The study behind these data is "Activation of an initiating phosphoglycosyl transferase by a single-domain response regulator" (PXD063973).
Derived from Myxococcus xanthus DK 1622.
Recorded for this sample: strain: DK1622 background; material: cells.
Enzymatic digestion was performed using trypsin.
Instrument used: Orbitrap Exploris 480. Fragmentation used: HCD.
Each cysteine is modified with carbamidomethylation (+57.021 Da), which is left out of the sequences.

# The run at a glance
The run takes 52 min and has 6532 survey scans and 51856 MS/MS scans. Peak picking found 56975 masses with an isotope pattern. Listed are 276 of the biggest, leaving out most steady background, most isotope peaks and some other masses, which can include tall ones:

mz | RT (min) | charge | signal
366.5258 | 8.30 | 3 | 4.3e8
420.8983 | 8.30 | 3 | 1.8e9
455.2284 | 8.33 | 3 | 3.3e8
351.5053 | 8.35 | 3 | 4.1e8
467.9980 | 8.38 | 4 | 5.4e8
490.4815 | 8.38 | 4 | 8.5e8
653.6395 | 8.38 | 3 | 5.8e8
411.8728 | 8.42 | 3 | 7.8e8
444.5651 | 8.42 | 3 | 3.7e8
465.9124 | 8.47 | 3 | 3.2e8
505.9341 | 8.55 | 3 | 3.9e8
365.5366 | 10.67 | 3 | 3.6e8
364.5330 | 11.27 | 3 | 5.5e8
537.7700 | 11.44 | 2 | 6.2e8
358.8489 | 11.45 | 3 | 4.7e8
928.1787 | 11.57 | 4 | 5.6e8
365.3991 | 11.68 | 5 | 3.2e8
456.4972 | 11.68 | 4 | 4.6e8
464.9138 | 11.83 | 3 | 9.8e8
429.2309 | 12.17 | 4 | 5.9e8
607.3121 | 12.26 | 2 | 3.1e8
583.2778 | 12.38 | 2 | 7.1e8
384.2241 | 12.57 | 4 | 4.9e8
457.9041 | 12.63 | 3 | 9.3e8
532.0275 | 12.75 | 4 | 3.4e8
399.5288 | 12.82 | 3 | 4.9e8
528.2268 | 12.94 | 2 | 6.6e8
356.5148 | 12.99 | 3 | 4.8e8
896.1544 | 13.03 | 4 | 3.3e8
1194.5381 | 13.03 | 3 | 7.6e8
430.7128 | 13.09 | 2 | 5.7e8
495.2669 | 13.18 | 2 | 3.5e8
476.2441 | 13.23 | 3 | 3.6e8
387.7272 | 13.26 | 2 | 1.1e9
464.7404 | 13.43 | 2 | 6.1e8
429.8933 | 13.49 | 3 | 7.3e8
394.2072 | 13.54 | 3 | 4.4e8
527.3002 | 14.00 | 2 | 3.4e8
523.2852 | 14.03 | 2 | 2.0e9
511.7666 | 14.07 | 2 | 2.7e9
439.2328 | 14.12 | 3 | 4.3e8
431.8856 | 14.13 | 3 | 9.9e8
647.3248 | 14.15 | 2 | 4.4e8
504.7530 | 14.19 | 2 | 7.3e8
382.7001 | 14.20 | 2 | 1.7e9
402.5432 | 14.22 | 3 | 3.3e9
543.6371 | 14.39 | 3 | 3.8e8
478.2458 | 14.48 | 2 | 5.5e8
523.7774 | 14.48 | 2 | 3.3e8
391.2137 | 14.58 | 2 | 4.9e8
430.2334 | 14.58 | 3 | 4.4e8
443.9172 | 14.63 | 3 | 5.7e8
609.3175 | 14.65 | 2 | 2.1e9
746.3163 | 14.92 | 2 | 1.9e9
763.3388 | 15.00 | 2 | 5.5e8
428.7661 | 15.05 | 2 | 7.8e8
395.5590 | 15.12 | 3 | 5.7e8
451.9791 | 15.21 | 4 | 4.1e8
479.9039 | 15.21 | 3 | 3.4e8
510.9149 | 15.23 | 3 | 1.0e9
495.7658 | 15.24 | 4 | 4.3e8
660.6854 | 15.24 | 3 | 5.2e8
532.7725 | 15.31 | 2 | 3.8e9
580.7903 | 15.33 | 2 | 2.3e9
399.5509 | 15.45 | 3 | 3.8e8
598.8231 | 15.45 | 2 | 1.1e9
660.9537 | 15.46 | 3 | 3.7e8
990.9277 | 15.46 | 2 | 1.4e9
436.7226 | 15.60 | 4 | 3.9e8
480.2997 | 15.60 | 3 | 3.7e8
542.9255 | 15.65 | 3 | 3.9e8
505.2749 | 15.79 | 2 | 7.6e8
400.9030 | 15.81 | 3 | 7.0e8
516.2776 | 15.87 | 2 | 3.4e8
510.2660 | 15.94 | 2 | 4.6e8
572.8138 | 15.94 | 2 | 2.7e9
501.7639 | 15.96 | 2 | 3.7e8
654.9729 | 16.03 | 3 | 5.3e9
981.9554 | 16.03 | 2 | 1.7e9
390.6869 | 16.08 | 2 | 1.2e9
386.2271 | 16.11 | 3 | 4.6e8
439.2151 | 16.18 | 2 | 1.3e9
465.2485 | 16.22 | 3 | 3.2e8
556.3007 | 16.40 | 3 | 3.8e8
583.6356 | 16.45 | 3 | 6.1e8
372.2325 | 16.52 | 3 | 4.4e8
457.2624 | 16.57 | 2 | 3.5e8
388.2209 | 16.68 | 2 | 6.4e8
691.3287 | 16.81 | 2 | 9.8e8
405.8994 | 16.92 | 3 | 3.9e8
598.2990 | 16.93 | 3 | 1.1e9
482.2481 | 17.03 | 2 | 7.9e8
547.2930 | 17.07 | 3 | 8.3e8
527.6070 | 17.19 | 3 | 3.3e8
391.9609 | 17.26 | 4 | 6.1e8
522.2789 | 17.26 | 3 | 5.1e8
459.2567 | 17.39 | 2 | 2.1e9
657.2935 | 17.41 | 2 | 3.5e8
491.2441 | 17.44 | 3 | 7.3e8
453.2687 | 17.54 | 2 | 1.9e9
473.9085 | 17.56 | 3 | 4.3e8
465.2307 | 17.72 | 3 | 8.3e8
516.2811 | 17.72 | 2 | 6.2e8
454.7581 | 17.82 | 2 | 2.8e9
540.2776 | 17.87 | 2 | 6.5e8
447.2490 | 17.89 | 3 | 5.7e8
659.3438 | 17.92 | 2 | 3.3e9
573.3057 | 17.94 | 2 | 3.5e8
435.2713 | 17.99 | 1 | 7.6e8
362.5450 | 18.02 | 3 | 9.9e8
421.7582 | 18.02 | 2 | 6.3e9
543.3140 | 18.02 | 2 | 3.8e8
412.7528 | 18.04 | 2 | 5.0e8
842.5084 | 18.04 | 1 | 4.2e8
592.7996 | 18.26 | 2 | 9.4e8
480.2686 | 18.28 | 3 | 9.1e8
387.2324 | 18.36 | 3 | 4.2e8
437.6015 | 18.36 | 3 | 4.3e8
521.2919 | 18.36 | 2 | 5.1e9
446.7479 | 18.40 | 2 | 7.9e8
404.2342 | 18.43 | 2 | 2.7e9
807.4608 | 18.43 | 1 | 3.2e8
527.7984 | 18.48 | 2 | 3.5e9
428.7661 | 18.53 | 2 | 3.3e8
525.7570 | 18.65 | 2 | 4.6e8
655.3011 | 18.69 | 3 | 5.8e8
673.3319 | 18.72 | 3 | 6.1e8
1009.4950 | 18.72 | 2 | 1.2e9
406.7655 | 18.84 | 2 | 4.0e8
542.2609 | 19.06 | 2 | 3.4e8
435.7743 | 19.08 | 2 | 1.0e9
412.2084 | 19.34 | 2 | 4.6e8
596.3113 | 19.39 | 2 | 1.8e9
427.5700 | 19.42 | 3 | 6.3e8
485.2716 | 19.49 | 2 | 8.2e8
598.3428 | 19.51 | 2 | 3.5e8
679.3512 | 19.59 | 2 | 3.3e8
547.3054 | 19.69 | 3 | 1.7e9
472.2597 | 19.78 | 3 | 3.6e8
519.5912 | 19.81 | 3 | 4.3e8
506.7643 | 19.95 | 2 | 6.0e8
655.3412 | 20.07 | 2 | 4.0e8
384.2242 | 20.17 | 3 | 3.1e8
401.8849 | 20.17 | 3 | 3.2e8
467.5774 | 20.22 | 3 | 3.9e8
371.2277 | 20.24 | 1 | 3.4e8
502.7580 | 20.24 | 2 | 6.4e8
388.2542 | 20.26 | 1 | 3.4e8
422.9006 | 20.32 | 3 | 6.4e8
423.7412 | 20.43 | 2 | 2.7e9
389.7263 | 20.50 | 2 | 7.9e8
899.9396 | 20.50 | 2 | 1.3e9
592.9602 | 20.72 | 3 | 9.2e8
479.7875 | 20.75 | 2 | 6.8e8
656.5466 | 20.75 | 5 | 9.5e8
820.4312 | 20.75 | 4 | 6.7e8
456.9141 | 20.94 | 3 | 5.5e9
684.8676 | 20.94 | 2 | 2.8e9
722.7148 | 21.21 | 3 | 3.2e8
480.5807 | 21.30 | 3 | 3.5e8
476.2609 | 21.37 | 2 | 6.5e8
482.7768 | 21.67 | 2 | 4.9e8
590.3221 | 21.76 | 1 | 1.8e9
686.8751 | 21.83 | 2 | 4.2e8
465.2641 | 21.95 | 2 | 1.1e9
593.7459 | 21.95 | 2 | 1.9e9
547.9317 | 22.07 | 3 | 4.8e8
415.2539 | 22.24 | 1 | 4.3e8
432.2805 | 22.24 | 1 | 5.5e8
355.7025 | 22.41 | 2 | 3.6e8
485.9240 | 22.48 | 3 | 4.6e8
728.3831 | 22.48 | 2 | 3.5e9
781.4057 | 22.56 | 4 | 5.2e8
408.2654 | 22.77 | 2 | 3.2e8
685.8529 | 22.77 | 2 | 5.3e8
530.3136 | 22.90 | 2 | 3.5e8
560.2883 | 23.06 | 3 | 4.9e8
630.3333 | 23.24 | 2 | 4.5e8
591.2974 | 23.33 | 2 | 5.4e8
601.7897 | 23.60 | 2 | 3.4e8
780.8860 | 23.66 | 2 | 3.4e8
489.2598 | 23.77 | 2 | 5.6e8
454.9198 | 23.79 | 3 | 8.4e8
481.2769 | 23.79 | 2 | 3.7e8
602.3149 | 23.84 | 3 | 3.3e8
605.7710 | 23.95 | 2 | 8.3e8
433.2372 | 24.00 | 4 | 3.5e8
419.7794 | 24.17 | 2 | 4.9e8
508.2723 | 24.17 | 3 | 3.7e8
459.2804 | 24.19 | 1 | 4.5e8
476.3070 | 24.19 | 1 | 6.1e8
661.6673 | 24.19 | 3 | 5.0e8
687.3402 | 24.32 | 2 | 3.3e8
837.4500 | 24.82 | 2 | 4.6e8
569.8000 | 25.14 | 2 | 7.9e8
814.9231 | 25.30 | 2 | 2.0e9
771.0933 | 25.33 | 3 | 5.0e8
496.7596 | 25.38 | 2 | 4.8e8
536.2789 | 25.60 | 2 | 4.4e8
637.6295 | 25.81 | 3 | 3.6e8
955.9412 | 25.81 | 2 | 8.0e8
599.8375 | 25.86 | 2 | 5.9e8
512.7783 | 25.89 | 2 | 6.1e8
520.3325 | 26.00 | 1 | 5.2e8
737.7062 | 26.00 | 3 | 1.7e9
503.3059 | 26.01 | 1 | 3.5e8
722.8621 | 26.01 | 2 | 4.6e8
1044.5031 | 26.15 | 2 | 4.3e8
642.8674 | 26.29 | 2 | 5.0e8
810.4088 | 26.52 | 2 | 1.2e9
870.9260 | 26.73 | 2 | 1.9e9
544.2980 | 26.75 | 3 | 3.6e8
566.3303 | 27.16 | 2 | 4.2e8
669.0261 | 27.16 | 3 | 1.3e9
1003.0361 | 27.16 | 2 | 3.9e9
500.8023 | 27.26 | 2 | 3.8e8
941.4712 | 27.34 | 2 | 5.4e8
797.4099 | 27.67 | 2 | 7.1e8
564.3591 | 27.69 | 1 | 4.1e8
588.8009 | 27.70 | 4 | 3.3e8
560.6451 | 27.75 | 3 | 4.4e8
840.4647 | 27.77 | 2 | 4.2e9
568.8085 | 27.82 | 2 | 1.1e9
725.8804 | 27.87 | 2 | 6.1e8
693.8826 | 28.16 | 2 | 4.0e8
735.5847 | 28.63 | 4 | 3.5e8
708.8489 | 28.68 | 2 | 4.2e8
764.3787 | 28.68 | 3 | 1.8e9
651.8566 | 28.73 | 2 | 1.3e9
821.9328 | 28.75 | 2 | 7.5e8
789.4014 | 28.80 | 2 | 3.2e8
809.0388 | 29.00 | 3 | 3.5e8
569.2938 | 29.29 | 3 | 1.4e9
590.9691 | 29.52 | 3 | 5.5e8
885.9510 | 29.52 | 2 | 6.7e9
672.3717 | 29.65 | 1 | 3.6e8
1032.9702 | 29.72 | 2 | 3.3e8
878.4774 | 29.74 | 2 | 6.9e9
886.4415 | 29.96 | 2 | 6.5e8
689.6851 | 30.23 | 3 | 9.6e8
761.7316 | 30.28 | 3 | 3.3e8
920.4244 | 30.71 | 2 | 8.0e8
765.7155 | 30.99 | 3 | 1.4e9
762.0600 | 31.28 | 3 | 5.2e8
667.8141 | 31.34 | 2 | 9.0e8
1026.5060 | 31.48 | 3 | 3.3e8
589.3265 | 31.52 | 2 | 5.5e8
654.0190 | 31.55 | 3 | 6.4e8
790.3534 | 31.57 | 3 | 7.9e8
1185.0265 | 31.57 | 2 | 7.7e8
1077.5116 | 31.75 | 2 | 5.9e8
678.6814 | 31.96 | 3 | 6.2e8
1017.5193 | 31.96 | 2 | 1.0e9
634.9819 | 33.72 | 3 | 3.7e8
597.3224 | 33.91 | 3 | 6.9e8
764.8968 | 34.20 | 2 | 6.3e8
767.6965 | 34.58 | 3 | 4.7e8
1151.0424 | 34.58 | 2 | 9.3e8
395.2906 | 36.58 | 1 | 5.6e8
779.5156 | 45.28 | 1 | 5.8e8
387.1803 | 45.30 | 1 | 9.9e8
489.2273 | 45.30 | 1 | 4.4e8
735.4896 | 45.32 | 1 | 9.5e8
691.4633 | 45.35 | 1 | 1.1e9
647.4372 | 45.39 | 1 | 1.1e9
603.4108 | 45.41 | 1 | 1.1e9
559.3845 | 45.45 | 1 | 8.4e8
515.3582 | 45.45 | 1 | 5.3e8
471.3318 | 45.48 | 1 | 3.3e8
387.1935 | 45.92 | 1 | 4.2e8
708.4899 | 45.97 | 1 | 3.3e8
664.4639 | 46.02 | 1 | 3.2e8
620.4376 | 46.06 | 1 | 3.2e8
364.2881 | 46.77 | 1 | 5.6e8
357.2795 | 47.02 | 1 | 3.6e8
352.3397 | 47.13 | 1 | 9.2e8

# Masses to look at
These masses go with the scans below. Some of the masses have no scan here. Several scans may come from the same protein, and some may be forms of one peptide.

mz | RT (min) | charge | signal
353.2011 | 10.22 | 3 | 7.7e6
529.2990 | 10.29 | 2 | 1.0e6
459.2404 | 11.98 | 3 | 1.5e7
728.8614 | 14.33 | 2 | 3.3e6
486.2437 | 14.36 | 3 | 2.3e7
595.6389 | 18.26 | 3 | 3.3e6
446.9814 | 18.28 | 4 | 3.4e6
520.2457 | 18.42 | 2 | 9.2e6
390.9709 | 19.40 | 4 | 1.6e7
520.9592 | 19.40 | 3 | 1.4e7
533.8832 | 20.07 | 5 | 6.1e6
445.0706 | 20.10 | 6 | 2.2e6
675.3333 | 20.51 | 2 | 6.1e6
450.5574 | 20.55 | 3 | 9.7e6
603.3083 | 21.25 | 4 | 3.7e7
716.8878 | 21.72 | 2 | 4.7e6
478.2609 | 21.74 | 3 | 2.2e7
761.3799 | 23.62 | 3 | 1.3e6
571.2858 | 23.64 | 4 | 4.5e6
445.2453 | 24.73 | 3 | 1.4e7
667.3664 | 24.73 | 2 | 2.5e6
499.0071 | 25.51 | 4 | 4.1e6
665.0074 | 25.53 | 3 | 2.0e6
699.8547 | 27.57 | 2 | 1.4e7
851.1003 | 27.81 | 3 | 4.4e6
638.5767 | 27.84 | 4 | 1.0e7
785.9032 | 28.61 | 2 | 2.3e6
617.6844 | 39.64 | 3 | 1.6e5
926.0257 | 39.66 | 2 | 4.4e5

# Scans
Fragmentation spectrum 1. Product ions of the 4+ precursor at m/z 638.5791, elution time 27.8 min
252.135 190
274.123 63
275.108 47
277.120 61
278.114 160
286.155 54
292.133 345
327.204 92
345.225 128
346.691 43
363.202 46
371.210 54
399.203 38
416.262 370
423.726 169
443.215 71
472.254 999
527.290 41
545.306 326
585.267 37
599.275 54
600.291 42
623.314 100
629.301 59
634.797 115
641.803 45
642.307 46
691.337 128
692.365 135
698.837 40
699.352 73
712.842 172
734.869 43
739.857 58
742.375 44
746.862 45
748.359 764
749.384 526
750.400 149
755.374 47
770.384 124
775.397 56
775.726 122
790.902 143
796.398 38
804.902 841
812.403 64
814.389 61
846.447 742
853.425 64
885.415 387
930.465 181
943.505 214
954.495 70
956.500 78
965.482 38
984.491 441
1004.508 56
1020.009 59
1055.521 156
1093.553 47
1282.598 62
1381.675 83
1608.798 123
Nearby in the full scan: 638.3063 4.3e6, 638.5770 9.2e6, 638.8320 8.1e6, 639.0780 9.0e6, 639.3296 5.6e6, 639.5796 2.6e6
Ions assigned:
m/z 252.135: int PPG
m/z 277.120: int FE
m/z 286.155: int VW
m/z 327.204: b3
m/z 345.225: y3
m/z 346.691: y6++
m/z 399.203: int PPGF
m/z 416.262: y4
m/z 423.726: y8++
m/z 472.254: y9++
m/z 527.290: y5-H2O
m/z 545.306: y5
m/z 692.365: y6
m/z 712.842: b12++
m/z 739.857: b13-NH3++
m/z 742.375: y20+++
m/z 748.359: b13++
m/z 749.384: y7
m/z 775.397: y21+++
m/z 775.726: y21+++ isotope
m/z 796.398: b14-NH3++
m/z 804.902: b14++
m/z 846.447: y8
m/z 853.425: b15++
m/z 930.465: b17++
m/z 943.505: y9
m/z 954.495: y18++
m/z 1020.009: y19++
m/z 1608.798: b14
ID: VQVWMSHGDRVEALPPGFEAIGR - 0.99
From: GMP synthase [glutamine-hydrolyzing] (guaA, Q1D5W6)

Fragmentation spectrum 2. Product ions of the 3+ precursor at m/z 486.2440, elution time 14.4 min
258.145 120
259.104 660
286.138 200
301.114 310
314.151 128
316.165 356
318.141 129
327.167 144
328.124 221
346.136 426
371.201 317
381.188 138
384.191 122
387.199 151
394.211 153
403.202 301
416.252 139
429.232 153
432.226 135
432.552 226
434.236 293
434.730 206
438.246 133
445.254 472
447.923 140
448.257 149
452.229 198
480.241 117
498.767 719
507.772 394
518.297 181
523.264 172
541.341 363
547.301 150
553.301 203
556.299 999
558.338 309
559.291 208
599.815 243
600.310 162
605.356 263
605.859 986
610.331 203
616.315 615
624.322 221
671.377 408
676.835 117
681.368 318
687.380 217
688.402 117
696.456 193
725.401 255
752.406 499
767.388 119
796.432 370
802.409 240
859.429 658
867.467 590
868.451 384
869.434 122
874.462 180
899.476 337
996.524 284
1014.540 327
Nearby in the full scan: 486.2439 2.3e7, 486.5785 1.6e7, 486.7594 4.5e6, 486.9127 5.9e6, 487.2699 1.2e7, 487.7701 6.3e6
Ions assigned:
m/z 259.104: b3
m/z 316.165: int PFA
m/z 318.141: a4
m/z 328.124: b4-H2O
m/z 346.136: b4
m/z 381.188: int ATAH
m/z 416.252: y4
m/z 434.236: y9++
m/z 438.246: int HATK
m/z 480.241: parent-H2O+++
m/z 498.767: y10-H2O++
m/z 507.772: y10++
m/z 547.301: y11-H2O++
m/z 556.299: y11++
m/z 559.291: int PFAATA
m/z 599.815: y12++
m/z 676.835: y14-NH3++
m/z 725.401: y7
m/z 796.432: y8
m/z 867.467: y9
m/z 996.524: y10-H2O
m/z 1014.540: y10
ID: SGNSPFAATAHATKP - 0.99
From: GMP synthase [glutamine-hydrolyzing] (guaA, Q1D5W6)

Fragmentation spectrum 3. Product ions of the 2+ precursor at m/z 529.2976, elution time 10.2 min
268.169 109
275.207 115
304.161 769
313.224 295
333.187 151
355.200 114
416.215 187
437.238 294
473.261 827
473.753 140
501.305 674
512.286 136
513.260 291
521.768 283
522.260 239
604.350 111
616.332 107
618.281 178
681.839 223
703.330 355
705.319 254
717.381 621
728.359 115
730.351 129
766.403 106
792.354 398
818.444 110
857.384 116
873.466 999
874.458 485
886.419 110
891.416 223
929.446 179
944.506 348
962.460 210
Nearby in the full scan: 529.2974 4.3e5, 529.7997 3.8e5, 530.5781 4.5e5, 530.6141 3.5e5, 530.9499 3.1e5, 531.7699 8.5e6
Ions assigned:
m/z 275.207: y2
m/z 355.200: int PEK
m/z 437.238: y8++
m/z 501.305: y4
m/z 616.332: y5
m/z 717.381: y6
m/z 873.466: y8
m/z 944.506: y9
ID: LAGVTDPEKK - 0.99
From: GMP synthase [glutamine-hydrolyzing] (guaA, Q1D5W6)

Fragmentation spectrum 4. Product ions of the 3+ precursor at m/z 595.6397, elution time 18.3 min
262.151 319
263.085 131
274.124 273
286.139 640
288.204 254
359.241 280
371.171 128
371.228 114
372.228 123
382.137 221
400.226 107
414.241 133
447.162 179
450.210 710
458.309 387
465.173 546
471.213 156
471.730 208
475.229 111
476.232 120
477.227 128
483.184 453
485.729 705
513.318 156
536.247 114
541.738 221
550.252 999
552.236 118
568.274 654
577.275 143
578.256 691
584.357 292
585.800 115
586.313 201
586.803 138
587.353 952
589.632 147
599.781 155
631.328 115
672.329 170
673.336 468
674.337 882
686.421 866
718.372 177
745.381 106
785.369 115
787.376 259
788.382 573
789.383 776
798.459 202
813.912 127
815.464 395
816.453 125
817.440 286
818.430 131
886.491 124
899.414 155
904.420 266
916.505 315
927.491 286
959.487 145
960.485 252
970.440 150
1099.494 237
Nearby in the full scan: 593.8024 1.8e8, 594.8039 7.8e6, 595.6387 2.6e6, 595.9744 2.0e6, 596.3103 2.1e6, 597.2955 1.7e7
Ions assigned:
m/z 359.241: y3
m/z 450.210: b8++
m/z 458.309: y4
m/z 485.729: b9++
m/z 541.738: b10-NH3++
m/z 550.252: b10++
m/z 587.353: y5
m/z 589.632: parent-H2O+++
m/z 599.781: b11++
m/z 686.421: y6
m/z 785.369: b7
m/z 815.464: y7
m/z 899.414: b8
m/z 1099.494: b10
ID: SAHREFGNAEVEVLAR - 0.99
From: GMP synthase [glutamine-hydrolyzing] (guaA, Q1D5W6)

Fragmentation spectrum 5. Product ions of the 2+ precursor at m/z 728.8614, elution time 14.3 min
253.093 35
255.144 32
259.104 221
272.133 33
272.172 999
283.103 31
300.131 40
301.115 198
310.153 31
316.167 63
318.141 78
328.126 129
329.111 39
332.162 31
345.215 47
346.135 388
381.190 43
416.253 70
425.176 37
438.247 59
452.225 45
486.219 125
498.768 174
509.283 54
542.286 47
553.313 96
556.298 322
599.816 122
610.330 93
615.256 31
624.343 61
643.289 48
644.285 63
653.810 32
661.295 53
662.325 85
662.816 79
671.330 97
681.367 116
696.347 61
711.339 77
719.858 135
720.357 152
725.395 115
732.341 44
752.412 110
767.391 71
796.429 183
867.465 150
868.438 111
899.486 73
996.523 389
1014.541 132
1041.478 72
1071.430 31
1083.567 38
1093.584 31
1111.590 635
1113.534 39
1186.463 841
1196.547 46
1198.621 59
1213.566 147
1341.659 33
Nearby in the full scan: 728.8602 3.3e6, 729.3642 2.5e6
The same neutral mass as scan 2, at another charge and at about the same time. The peaks in common include scan 2's b4, y4, y7, y8, y9, y10, y11++ and y12++.
Ions assigned:
m/z 259.104: b3
m/z 310.153: int TAH
m/z 316.167: int PFA
m/z 318.141: a4
m/z 328.126: b4-H2O
m/z 329.111: b4-NH3
m/z 332.162: int SPF
m/z 345.215: y3
m/z 346.135: b4
m/z 381.190: int ATAH
m/z 416.253: y4
m/z 425.176: b5-H2O
m/z 438.247: int HATK
m/z 498.768: y10-H2O++
m/z 553.313: y5
m/z 556.298: y11++
m/z 599.816: y12++
m/z 624.343: y6
m/z 643.289: b7-H2O
m/z 661.295: b7
m/z 662.325: b14-H2O++
m/z 662.816: b14-NH3++
m/z 671.330: b14++
m/z 719.858: parent-H2O++
m/z 720.357: parent-NH3++
m/z 725.395: y7
m/z 732.341: b8
m/z 796.429: y8
m/z 867.465: y9
m/z 996.523: y10-H2O
m/z 1014.541: y10
m/z 1041.478: b11
m/z 1093.584: y11-H2O
m/z 1111.590: y11
m/z 1196.547: b13-NH3
m/z 1198.621: y12
m/z 1213.566: b13
m/z 1341.659: b14
ID: SGNSPFAATAHATKP - 0.99
From: GMP synthase [glutamine-hydrolyzing] (guaA, Q1D5W6)

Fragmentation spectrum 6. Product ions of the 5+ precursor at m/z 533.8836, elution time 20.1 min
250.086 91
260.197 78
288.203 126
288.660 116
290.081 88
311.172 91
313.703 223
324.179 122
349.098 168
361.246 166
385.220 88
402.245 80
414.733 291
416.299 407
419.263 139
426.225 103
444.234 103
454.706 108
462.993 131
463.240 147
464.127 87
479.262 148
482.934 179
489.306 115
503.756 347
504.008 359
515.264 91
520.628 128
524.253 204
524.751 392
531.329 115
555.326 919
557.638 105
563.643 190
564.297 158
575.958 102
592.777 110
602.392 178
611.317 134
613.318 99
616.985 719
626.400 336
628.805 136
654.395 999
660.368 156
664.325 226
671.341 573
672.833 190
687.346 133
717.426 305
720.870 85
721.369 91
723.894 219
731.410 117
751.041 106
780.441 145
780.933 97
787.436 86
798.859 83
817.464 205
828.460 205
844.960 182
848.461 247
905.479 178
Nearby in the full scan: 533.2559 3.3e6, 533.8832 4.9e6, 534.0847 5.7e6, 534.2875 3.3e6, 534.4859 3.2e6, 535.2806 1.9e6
Ions assigned:
m/z 290.081: int CE
m/z 385.220: b3
m/z 414.733: y7++
m/z 416.299: y3
m/z 482.934: y12+++
m/z 520.628: y13+++
m/z 531.329: y4
m/z 555.326: b5
m/z 563.643: y14+++
m/z 613.318: b15+++
m/z 616.985: y15+++
m/z 626.400: a6
m/z 654.395: b6
m/z 660.368: y5
m/z 671.341: y16+++
m/z 723.894: y12++
m/z 731.410: y6
m/z 780.441: y13++
m/z 817.464: b7
m/z 828.460: y7
m/z 844.960: y14++
ID: VRELGVYCEIHRPDLPAEDIRK - 0.99
From: GMP synthase [glutamine-hydrolyzing] (guaA, Q1D5W6)

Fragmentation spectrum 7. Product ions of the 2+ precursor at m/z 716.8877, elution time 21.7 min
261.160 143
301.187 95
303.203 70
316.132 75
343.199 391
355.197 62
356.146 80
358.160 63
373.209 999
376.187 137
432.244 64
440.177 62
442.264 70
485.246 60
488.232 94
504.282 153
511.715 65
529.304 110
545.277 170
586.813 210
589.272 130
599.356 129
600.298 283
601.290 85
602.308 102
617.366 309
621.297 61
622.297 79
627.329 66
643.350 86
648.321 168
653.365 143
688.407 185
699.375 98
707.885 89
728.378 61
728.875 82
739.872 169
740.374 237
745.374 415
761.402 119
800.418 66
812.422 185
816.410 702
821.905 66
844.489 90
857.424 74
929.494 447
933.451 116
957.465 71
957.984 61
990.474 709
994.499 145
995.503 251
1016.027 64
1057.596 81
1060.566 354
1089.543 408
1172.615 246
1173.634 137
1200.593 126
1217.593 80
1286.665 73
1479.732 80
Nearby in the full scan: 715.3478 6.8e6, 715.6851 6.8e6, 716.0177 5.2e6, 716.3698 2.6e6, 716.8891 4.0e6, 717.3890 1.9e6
Ions assigned:
m/z 261.160: b2
m/z 355.197: y3-H2O
m/z 373.209: y3
m/z 376.187: b3
m/z 488.232: y4
m/z 504.282: b4
m/z 529.304: y10++
m/z 586.813: y11++
m/z 599.356: b5-H2O
m/z 617.366: b5
m/z 643.350: y12++
m/z 688.407: b6
m/z 707.885: parent-H2O++
m/z 745.374: y7
m/z 816.410: y8
m/z 844.489: b8
m/z 929.494: y9
m/z 1057.596: y10
m/z 1060.566: b10
m/z 1172.615: y11
m/z 1286.665: b12
ID: FLDKLAGVTDPEK - 0.99
From: GMP synthase [glutamine-hydrolyzing] (guaA, Q1D5W6)
Further peaks fit a co-eluting peptide: TLQVGGDLSEEVGK, charge 2, m/z 716.37; its peaks: y3 303.203, b3 343.199, y4 432.244, b4 442.264, y6 648.321, y7 761.402, y9 933.451, y10 990.474, y11 1089.543, y12 1217.593

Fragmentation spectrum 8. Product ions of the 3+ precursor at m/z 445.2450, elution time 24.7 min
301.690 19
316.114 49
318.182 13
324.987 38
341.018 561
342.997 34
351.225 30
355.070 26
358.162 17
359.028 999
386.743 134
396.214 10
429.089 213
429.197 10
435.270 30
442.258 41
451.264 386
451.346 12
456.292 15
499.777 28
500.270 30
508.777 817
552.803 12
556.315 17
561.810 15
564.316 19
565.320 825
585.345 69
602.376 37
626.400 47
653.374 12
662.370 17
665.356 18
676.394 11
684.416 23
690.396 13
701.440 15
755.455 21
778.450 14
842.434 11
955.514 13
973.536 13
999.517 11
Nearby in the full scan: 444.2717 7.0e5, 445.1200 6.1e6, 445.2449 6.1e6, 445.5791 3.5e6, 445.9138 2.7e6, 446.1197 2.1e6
Ions assigned:
m/z 301.690: y5++
m/z 316.114: int DEA
m/z 318.182: b3
m/z 351.225: y6++
m/z 358.162: int IDE
m/z 386.743: y7++
m/z 429.197: int IDEA
m/z 442.258: y8-H2O++
m/z 451.264: y8++
m/z 499.777: y9-H2O++
m/z 500.270: y9-NH3++
m/z 508.777: y9++
m/z 556.315: y10-H2O++
m/z 565.320: y10++
m/z 585.345: y5-NH3
m/z 602.376: y5
m/z 684.416: y6-NH3
m/z 701.440: y6
m/z 755.455: y7-NH3
m/z 999.517: y9-NH3
ID: GFIDEAVGTIRR - 0.99
From: GMP synthase [glutamine-hydrolyzing] (guaA, Q1D5W6)

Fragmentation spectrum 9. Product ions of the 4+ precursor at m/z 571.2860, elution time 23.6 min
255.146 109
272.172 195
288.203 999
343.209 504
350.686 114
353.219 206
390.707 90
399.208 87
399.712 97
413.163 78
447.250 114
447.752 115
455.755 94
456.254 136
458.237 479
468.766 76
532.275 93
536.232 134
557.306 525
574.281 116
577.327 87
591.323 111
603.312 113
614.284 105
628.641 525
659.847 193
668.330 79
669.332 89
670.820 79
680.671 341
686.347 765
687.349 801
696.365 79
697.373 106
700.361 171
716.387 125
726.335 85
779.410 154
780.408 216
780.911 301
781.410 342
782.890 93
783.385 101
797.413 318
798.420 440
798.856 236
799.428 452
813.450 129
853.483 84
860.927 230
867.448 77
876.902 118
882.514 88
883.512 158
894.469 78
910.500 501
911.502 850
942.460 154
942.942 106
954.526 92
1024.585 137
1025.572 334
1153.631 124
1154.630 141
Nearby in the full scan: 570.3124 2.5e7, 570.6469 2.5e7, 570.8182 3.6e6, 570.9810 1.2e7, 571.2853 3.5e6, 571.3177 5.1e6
Ions assigned:
m/z 288.203: y2
m/z 350.686: y6++
m/z 532.275: y4
m/z 574.281: y14+++
m/z 591.323: y10++
m/z 603.312: y5
m/z 628.641: y15+++
m/z 659.847: y11++
m/z 680.671: y17+++
m/z 700.361: y6
m/z 716.387: y12++
m/z 726.335: b12-H2O++
m/z 780.911: y13++
m/z 781.410: y13++ isotope
m/z 782.890: b13-H2O++
m/z 783.385: b13-H2O++ isotope
m/z 813.450: y7
m/z 860.927: y14++
m/z 942.460: y15++
ID: ELGVYCEIHRPDLPAEDIR - 0.95
From: GMP synthase [glutamine-hydrolyzing] (guaA, Q1D5W6)
Further peaks fit a co-eluting peptide: ALRPEETLIEVDAPR, charge 3, m/z 570.31; its peaks: y2 272.172, y3 343.209, y4 458.237, y5 557.306, y6 686.347, b6 696.365, b7 797.413, y7 799.428, b8 910.500

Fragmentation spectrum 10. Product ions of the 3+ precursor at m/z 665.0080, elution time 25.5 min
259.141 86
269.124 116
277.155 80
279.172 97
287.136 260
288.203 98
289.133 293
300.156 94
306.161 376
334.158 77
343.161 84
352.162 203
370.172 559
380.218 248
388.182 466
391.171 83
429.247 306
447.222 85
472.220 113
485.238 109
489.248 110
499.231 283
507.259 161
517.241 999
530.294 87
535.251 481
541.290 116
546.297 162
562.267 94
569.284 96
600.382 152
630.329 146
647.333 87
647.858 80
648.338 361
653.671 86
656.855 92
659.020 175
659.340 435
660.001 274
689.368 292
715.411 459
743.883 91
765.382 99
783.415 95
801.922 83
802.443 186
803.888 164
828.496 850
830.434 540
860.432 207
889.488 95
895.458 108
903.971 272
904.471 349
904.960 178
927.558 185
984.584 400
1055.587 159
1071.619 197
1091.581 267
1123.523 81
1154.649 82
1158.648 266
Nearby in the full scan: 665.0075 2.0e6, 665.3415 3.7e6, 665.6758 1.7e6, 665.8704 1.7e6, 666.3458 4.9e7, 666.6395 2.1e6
Ions assigned:
m/z 306.161: a2
m/z 334.158: b2
m/z 391.171: b3
m/z 429.247: y4
m/z 489.248: y9-NH3++
m/z 530.294: y5
m/z 546.297: y10++
m/z 659.340: parent-NH3+++
m/z 743.883: y13-NH3++
m/z 765.382: b6
m/z 801.922: y14++
m/z 830.434: y15++
m/z 895.458: b15++
m/z 903.971: y16++
m/z 904.471: y16++ isotope
m/z 1091.581: y10
ID: WFGVQFHPEVVHTPQGK - 0.99
From: GMP synthase [glutamine-hydrolyzing] (guaA, Q1D5W6)

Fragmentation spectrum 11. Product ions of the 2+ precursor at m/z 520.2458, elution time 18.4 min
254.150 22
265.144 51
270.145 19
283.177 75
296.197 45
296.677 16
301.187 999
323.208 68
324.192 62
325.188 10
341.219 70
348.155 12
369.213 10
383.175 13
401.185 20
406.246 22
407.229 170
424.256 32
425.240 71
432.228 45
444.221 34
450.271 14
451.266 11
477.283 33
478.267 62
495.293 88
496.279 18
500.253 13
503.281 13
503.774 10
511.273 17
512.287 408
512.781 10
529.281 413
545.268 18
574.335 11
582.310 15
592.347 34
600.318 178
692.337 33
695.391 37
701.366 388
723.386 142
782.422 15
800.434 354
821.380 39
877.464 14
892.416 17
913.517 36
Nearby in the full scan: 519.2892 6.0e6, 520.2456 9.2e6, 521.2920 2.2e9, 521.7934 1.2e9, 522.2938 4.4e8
Ions assigned:
m/z 348.155: b3
m/z 444.221: y4
m/z 545.268: y5
m/z 692.337: y6
m/z 821.380: y7
m/z 892.416: y8
ID: FAEFTPGDR - 0.75 or none of these - 0.25
From: GMP synthase [glutamine-hydrolyzing] (guaA, Q1D5W6), if the peptide is right

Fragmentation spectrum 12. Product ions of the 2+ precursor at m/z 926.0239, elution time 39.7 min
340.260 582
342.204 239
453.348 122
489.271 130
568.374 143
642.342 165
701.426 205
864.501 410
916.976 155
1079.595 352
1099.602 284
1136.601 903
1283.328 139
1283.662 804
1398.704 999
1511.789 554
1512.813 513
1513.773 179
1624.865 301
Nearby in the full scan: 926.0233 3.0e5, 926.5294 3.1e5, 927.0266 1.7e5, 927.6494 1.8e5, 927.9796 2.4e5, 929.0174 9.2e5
Ions assigned:
m/z 340.260: b3
m/z 342.204: int ILD
m/z 453.348: b4
m/z 489.271: int ILDF
m/z 568.374: b5
m/z 642.342: y11++
m/z 701.426: y6
m/z 864.501: y7
m/z 1079.595: y9
m/z 1136.601: y10
m/z 1283.662: y11
m/z 1398.704: y12
m/z 1511.789: y13
m/z 1624.865: y14
ID: ILILDFGSQYTQLIAR - 0.99
From: GMP synthase [glutamine-hydrolyzing] (guaA, Q1D5W6)

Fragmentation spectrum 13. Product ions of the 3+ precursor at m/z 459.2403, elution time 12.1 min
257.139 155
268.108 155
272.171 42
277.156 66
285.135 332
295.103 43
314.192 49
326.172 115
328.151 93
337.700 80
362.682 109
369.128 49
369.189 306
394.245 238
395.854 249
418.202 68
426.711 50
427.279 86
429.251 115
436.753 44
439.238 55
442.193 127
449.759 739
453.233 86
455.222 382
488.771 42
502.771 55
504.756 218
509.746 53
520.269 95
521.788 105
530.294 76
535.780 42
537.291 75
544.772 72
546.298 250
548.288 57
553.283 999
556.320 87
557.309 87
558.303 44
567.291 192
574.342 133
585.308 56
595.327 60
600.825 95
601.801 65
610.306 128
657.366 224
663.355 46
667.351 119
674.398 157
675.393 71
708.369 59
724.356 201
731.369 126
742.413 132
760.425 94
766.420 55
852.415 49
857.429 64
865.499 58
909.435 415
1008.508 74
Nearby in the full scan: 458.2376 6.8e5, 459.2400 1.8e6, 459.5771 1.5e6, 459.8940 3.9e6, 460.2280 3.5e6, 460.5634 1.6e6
Compared with scan 10, the neutral mass is about 617.30 Da lighter. Recurring here: scan 10's y4, y5 and y10++.
Ions assigned:
m/z 257.139: a2
m/z 285.135: b2
m/z 429.251: y4
m/z 453.233: parent-H2O+++
m/z 488.771: y9-H2O++
m/z 530.294: y5
m/z 537.291: y10-H2O++
m/z 546.298: y10++
m/z 610.306: b5
m/z 667.351: y6
m/z 766.420: y7
m/z 865.499: y8
ID: FHPEVVHTPQGK - 0.99
From: GMP synthase [glutamine-hydrolyzing] (guaA, Q1D5W6)

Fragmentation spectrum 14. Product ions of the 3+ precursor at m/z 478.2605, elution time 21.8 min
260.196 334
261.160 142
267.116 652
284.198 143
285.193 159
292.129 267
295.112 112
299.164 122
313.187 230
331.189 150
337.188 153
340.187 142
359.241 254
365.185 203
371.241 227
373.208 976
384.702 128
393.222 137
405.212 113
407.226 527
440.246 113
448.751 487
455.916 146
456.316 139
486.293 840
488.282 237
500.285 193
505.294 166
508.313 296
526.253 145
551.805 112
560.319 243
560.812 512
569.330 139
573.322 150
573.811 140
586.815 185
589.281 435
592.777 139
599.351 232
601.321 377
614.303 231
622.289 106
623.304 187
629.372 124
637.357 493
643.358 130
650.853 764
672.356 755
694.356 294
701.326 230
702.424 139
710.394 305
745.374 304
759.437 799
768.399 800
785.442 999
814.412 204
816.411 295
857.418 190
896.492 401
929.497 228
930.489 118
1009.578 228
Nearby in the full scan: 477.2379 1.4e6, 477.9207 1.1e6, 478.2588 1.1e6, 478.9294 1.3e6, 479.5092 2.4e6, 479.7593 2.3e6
The same neutral mass as scan 7, at another charge and at about the same time. Recurring here: scan 7's b2, y3, y7, y8, y9, y11++ and y12++.
Ions assigned:
m/z 261.160: b2
m/z 373.208: y3
m/z 586.815: y11++
m/z 589.281: y5
m/z 599.351: b5-H2O
m/z 643.358: y12++
m/z 745.374: y7
m/z 816.411: y8
m/z 929.497: y9
ID: FLDKLAGVTDPEK - 0.99
From: GMP synthase [glutamine-hydrolyzing] (guaA, Q1D5W6)
Further peaks fit a co-eluting peptide: MYQLHGTIEALR, charge 3, m/z 477.92; its peaks: b2 295.112, y3 359.241, y4 488.282, y7 759.437, y8 896.492, y9 1009.578

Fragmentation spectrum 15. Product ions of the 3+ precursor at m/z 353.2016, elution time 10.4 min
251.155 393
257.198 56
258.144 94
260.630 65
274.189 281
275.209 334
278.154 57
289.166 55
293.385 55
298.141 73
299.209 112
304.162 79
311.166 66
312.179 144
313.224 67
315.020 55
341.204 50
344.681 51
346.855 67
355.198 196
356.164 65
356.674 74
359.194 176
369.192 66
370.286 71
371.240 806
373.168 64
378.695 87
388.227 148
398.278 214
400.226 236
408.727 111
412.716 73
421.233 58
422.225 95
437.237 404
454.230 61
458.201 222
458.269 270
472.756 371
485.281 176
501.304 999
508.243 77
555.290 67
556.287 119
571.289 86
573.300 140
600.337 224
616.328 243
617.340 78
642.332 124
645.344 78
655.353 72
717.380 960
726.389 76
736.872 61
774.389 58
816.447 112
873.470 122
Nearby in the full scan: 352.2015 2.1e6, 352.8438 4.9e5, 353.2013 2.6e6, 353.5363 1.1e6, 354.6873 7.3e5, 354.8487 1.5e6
Same neutral mass as scan 3, in a different charge state and at about the same time. Shared peaks include scan 3's y2, y4, y5, y6, y8 and y8++.
Ions assigned:
m/z 251.155: y4++
m/z 257.198: y2-H2O
m/z 258.144: int EK
m/z 275.209: y2
m/z 355.198: int PEK
m/z 359.194: y6++
m/z 408.727: y7++
m/z 437.237: y8++
m/z 472.756: y9++
m/z 501.304: y4
m/z 616.328: y5
m/z 717.380: y6
m/z 816.447: y7
m/z 873.470: y8
ID: LAGVTDPEKK - 0.99
From: GMP synthase [glutamine-hydrolyzing] (guaA, Q1D5W6)

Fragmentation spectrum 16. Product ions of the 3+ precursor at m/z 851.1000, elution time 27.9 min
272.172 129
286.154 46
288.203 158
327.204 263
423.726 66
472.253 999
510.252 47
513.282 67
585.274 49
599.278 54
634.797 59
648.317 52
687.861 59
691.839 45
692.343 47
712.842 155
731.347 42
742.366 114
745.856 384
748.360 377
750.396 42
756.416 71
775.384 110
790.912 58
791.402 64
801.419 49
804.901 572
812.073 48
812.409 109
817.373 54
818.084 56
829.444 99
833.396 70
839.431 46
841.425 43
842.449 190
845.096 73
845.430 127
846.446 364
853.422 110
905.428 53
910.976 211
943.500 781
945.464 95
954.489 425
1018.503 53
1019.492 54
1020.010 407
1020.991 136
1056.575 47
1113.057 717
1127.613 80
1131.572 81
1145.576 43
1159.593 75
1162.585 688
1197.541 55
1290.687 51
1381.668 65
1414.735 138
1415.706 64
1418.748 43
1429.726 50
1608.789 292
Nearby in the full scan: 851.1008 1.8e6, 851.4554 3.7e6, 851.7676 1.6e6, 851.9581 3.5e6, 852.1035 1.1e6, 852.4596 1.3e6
The same neutral mass as scan 1, in a different charge state and at about the same time. The peaks in common include that scan's b15++, y8, y8++, y9, y9++, y18++, y19++ and y20+++.
Ions assigned:
m/z 286.154: int VW
m/z 327.204: b3
m/z 423.726: y8++
m/z 472.253: y9++
m/z 513.282: b4
m/z 599.278: int PPGFEA
m/z 648.317: b11++
m/z 712.842: b12++
m/z 731.347: b6
m/z 742.366: y20+++
m/z 748.360: b13++
m/z 756.416: y14++
m/z 804.901: b14++
m/z 842.449: y16++
m/z 845.096: parent-H2O+++
m/z 845.430: parent-NH3+++
m/z 846.446: y8
m/z 853.422: b15++
m/z 910.976: y17++
m/z 943.500: y9
m/z 954.489: y18++
m/z 1020.010: y19++
m/z 1056.575: y10
m/z 1113.057: y20++
m/z 1127.613: y11
m/z 1162.585: y21++
m/z 1608.789: b14
ID: VQVWMSHGDRVEALPPGFEAIGR - 0.99
From: GMP synthase [glutamine-hydrolyzing] (guaA, Q1D5W6)

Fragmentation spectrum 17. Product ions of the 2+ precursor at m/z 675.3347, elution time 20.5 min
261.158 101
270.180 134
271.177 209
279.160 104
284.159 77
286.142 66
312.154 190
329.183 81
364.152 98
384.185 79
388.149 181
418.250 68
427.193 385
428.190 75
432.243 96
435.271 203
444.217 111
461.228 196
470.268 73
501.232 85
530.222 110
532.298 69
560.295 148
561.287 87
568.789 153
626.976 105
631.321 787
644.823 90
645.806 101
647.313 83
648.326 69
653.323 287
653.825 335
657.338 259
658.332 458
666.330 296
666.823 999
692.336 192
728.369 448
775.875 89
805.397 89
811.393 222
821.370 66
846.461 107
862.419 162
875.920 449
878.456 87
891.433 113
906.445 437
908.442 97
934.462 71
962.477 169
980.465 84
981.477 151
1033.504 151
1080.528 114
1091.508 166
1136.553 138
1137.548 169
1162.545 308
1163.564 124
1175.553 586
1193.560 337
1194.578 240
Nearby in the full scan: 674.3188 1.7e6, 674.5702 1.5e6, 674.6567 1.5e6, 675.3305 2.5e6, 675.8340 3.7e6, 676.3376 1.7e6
Ions assigned:
m/z 427.193: y4-NH3
m/z 444.217: y4
m/z 658.332: b6
m/z 666.330: parent-H2O++
m/z 666.823: parent-NH3++
m/z 692.336: y6
m/z 805.397: b7
m/z 821.370: y7
m/z 878.456: a8
m/z 906.445: b8
m/z 1136.553: y10
m/z 1137.548: y10 isotope
m/z 1175.553: b11
m/z 1193.560: y11
ID: RGPFAEFTPGDR - 0.99
From: GMP synthase [glutamine-hydrolyzing] (guaA, Q1D5W6)

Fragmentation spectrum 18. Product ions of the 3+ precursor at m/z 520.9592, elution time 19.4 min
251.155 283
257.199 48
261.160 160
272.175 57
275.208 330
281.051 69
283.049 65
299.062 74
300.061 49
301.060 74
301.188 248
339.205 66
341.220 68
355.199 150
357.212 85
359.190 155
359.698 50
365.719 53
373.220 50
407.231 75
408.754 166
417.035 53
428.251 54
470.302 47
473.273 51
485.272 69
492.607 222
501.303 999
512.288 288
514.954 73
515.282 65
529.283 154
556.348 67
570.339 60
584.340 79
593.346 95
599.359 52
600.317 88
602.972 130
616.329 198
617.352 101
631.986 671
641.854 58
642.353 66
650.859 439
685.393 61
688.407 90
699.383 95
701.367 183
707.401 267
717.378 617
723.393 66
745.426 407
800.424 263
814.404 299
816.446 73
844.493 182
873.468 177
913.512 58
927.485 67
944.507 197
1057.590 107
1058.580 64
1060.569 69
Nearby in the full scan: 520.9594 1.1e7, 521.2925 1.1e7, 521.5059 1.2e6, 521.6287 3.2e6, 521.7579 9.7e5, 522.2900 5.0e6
Relative to scan 7, this peptide measures about 128.09 Da heavier. Shared peaks include scan 7's b2, b6, b8 and b10. Shifted by that mass: that scan's y3 to 501.303 (y4 here), y4 to 616.329 (y5 here), y7 to 873.468 (y8 here), y8 to 944.507 (y9 here), y9 to 1057.590 (y10 here).
Ions assigned:
m/z 251.155: y4++
m/z 257.199: y2-H2O
m/z 261.160: b2
m/z 275.208: y2
m/z 355.199: int PEK
m/z 357.212: int LDK
m/z 359.190: y6++
m/z 373.220: b7++
m/z 428.251: int DKLA
m/z 473.273: b9++
m/z 501.303: y4
m/z 514.954: parent-H2O+++
m/z 515.282: parent-NH3+++
m/z 584.340: y11-H2O++
m/z 593.346: y11++
m/z 599.359: b5-H2O
m/z 616.329: y5
m/z 641.854: y12-H2O++
m/z 642.353: y12-H2O++ isotope
m/z 650.859: y12++
m/z 688.407: b6
m/z 707.401: y13++
m/z 717.378: y6
m/z 745.426: b7
m/z 816.446: y7
m/z 844.493: b8
m/z 873.468: y8
m/z 927.485: y9-NH3
m/z 944.507: y9
m/z 1057.590: y10
m/z 1060.569: b10
ID: FLDKLAGVTDPEKK - 0.99
From: GMP synthase [glutamine-hydrolyzing] (guaA, Q1D5W6)
Further peaks fit a co-eluting peptide: QLVTAPMPGK, charge 2, m/z 521.29; its peaks: y3 301.188, b3 341.220, y5 529.283, y6 600.317, y7 701.367, y9 913.512

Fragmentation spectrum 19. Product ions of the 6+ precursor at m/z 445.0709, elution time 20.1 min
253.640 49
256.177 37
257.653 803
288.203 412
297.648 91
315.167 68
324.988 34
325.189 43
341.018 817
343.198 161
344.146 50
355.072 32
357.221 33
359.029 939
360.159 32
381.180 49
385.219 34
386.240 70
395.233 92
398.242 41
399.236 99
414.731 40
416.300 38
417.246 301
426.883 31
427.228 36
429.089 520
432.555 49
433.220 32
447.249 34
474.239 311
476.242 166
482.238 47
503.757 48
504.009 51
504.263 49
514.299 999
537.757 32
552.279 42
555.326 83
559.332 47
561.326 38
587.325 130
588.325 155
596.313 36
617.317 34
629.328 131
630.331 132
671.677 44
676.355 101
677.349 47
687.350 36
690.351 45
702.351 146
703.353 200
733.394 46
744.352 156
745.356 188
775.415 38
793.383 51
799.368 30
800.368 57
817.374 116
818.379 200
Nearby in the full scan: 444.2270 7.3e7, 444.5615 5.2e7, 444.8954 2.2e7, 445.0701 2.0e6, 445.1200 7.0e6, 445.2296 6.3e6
Same neutral mass as scan 6, at another charge and at about the same time. The peaks in common include that scan's b3, b5, y3 and y7++.
Ions assigned:
m/z 256.177: b2
m/z 257.653: y4-NH3++
m/z 357.221: a3
m/z 385.219: b3
m/z 399.236: int REL
m/z 414.731: y7++
m/z 416.300: y3
m/z 514.299: y4-NH3
m/z 555.326: b5
ID: VRELGVYCEIHRPDLPAEDIRK - 0.60 or none of these - 0.40
From: GMP synthase [glutamine-hydrolyzing] (guaA, Q1D5W6), if the peptide is right

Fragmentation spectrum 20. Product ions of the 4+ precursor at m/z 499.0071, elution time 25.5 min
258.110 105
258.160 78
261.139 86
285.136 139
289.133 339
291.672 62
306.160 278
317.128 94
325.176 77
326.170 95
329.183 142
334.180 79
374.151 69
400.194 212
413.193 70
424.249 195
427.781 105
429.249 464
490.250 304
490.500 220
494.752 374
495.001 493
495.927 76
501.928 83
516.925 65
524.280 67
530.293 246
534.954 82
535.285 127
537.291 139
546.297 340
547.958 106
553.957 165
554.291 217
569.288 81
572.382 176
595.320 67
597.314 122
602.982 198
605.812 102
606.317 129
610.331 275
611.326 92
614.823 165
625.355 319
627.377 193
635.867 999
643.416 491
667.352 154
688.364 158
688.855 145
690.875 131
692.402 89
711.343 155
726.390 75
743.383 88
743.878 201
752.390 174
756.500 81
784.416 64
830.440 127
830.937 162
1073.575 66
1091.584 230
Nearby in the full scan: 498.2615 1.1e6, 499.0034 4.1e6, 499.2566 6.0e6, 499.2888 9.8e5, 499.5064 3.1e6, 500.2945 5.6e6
Same neutral mass as scan 10, in a different charge state and at about the same time. Shared peaks include scan 10's y4, y5, y10, y10++ and y15++.
Ions assigned:
m/z 285.136: int FH
m/z 306.160: a2
m/z 325.176: y6-H2O++
m/z 326.170: int PEV
m/z 334.180: y6++
m/z 413.193: int QFH
m/z 424.249: y8-H2O++
m/z 429.249: y4
m/z 490.250: b4
m/z 494.752: parent-NH3++++
m/z 495.001: parent-NH3++++ isotope
m/z 501.928: y13+++
m/z 530.293: y5
m/z 534.954: y14+++
m/z 535.285: y14+++ isotope
m/z 537.291: y10-H2O++
m/z 546.297: y10++
m/z 553.957: y15+++
m/z 554.291: y15+++ isotope
m/z 602.982: y16+++
m/z 605.812: y11-H2O++
m/z 606.317: y11-NH3++
m/z 614.823: y11++
m/z 667.352: y6
m/z 688.364: y12++
m/z 743.383: y13-H2O++
m/z 743.878: y13-NH3++
m/z 752.390: y13++
m/z 830.440: y15++
m/z 830.937: y15++ isotope
m/z 1073.575: y10-H2O
m/z 1091.584: y10
ID: WFGVQFHPEVVHTPQGK - 0.99
From: GMP synthase [glutamine-hydrolyzing] (guaA, Q1D5W6)

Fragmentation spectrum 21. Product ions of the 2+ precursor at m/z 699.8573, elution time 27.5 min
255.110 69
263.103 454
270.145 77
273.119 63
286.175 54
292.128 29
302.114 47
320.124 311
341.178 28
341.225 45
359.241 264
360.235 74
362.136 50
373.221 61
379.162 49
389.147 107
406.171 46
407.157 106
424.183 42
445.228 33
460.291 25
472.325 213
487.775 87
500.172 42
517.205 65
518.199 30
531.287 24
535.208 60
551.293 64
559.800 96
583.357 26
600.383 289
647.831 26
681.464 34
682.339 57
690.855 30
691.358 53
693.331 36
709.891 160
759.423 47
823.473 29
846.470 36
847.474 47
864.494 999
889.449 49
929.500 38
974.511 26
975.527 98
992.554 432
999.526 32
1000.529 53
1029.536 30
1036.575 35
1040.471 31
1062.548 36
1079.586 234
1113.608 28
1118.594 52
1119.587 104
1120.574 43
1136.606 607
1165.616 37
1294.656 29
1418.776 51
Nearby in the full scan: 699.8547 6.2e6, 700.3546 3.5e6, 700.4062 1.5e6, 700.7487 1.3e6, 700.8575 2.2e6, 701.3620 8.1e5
Compared with scan 12, the neutral mass is about 452.33 Da lighter. Shared peaks include scan 12's y7, y9 and y10.
Ions assigned:
m/z 255.110: int GSQ-H2O
m/z 263.103: b2
m/z 273.119: int GSQ
m/z 292.128: a3
m/z 302.114: b3-H2O
m/z 320.124: b3
m/z 359.241: y3
m/z 379.162: a4
m/z 389.147: b4-H2O
m/z 407.157: b4
m/z 472.325: y4
m/z 487.775: y8-H2O++
m/z 517.205: b5-H2O
m/z 531.287: y9-H2O++
m/z 559.800: y10-H2O++
m/z 583.357: y5-NH3
m/z 600.383: y5
m/z 690.855: parent-H2O++
m/z 847.474: y7-NH3
m/z 864.494: y7
m/z 975.527: y8-NH3
m/z 992.554: y8
m/z 1040.471: b9
m/z 1079.586: y9
m/z 1118.594: y10-H2O
m/z 1119.587: y10-NH3
m/z 1136.606: y10
ID: DFGSQYTQLIAR - 0.99
From: GMP synthase [glutamine-hydrolyzing] (guaA, Q1D5W6)

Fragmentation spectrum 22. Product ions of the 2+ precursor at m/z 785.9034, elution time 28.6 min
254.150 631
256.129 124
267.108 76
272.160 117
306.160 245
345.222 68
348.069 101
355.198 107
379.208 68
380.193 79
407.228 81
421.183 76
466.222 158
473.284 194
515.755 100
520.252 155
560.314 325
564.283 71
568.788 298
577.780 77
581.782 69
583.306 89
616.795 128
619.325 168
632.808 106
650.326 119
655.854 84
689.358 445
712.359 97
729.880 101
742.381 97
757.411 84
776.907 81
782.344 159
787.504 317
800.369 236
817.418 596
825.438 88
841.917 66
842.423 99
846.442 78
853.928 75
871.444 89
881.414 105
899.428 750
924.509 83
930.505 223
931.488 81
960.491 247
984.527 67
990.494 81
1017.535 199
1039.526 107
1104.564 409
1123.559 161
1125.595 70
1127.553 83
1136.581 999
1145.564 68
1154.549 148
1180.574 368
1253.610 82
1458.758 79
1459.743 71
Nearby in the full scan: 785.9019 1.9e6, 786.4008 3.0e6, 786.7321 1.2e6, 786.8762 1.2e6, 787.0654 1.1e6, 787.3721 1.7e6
Ions assigned:
m/z 254.150: b3-H2O
m/z 272.160: b3
m/z 568.788: y10++
m/z 583.306: y5
m/z 650.326: y11++
m/z 712.359: y6
m/z 776.907: parent-H2O++
m/z 825.438: y7
m/z 924.509: y8
m/z 1039.526: y9
m/z 1136.581: y10
ID: GTLYPDVIESVSYK - 0.99
From: GMP synthase [glutamine-hydrolyzing] (guaA, Q1D5W6)

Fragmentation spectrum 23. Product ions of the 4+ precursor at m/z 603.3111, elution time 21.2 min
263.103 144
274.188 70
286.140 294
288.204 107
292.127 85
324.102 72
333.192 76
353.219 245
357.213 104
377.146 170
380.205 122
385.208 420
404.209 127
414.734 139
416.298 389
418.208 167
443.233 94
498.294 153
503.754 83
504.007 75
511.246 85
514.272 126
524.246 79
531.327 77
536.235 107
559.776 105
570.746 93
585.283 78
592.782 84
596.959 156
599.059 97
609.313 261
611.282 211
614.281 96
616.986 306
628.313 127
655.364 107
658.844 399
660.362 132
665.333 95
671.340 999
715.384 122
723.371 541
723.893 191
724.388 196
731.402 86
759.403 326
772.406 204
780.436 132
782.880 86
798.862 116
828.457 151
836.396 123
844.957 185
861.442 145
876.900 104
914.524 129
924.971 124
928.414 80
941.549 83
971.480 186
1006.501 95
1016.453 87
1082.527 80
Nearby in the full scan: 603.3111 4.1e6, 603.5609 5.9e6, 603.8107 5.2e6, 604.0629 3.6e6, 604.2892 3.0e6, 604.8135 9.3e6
Relative to scan 9, this peptide measures about 128.10 Da heavier. Moved by the same mass, divided by the ion's charge: that scan's y2 to 416.298 (y3 here), y4 to 660.362 (y5 here), y5 to 731.402 (y6 here), y6 to 828.457 (y7 here), y6++ to 414.734 (y7++ here).
Ions assigned:
m/z 324.102: int YC
m/z 385.208: y10+++
m/z 414.734: y7++
m/z 416.298: y3
m/z 531.327: y4
m/z 599.059: parent-NH3++++
m/z 616.986: y15+++
m/z 655.364: y11++
m/z 660.362: y5
m/z 671.340: y16+++
m/z 715.384: y12-NH3++
m/z 723.371: y18+++
m/z 723.893: y12++
m/z 731.402: y6
m/z 780.436: y13++
m/z 782.880: b13-H2O++
m/z 828.457: y7
m/z 844.957: y14++
m/z 924.971: y15++
m/z 941.549: y8
m/z 1006.501: y16++
ID: ELGVYCEIHRPDLPAEDIRK - 0.99
From: GMP synthase [glutamine-hydrolyzing] (guaA, Q1D5W6)

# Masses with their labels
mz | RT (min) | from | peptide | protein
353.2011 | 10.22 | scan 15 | LAGVTDPEKK | guaA
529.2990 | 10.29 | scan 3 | LAGVTDPEKK | guaA
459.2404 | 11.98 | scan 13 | FHPEVVHTPQGK | guaA
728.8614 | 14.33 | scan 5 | SGNSPFAATAHATKP | guaA
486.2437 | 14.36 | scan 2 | SGNSPFAATAHATKP | guaA
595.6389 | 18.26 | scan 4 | SAHREFGNAEVEVLAR | guaA
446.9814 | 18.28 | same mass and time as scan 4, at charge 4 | SAHREFGNAEVEVLAR | guaA
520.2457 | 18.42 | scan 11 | FAEFTPGDR (uncertain) | guaA, if the peptide is right
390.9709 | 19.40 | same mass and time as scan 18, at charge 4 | FLDKLAGVTDPEKK | guaA
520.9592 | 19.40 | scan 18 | FLDKLAGVTDPEKK | guaA
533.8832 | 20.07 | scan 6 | VRELGVYCEIHRPDLPAEDIRK | guaA
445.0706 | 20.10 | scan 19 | VRELGVYCEIHRPDLPAEDIRK (uncertain) | guaA, if the peptide is right
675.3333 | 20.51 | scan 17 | RGPFAEFTPGDR | guaA
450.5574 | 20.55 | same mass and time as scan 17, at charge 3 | RGPFAEFTPGDR | guaA
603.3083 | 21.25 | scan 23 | ELGVYCEIHRPDLPAEDIRK | guaA
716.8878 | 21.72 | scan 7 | FLDKLAGVTDPEK | guaA
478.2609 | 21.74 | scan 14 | FLDKLAGVTDPEK | guaA
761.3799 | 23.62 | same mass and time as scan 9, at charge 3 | ELGVYCEIHRPDLPAEDIR | guaA
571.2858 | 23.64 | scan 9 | ELGVYCEIHRPDLPAEDIR | guaA
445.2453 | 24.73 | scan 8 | GFIDEAVGTIRR | guaA
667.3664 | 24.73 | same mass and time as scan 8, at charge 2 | GFIDEAVGTIRR | guaA
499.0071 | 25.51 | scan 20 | WFGVQFHPEVVHTPQGK | guaA
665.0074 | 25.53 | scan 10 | WFGVQFHPEVVHTPQGK | guaA
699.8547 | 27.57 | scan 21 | DFGSQYTQLIAR | guaA
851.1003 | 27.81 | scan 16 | VQVWMSHGDRVEALPPGFEAIGR | guaA
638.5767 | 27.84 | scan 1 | VQVWMSHGDRVEALPPGFEAIGR | guaA
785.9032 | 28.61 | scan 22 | GTLYPDVIESVSYK | guaA
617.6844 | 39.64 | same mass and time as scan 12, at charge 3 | ILILDFGSQYTQLIAR | guaA
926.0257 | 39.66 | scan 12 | ILILDFGSQYTQLIAR | guaA

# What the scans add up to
- Scans 1, 2, 3, 4, 5, 6, 7, 8, 9, 10, 12, 13, 14, 15, 16, 17, 18, 20, 21, 22 and 23: 16 peptides of GMP synthase [glutamine-hydrolyzing] (guaA, Q1D5W6). These scans cover residues 8-23, 25-46, 101-183, 204-215, 287-300 and 328-341 of its 517 residues. Scans 11 and 19 may belong here too.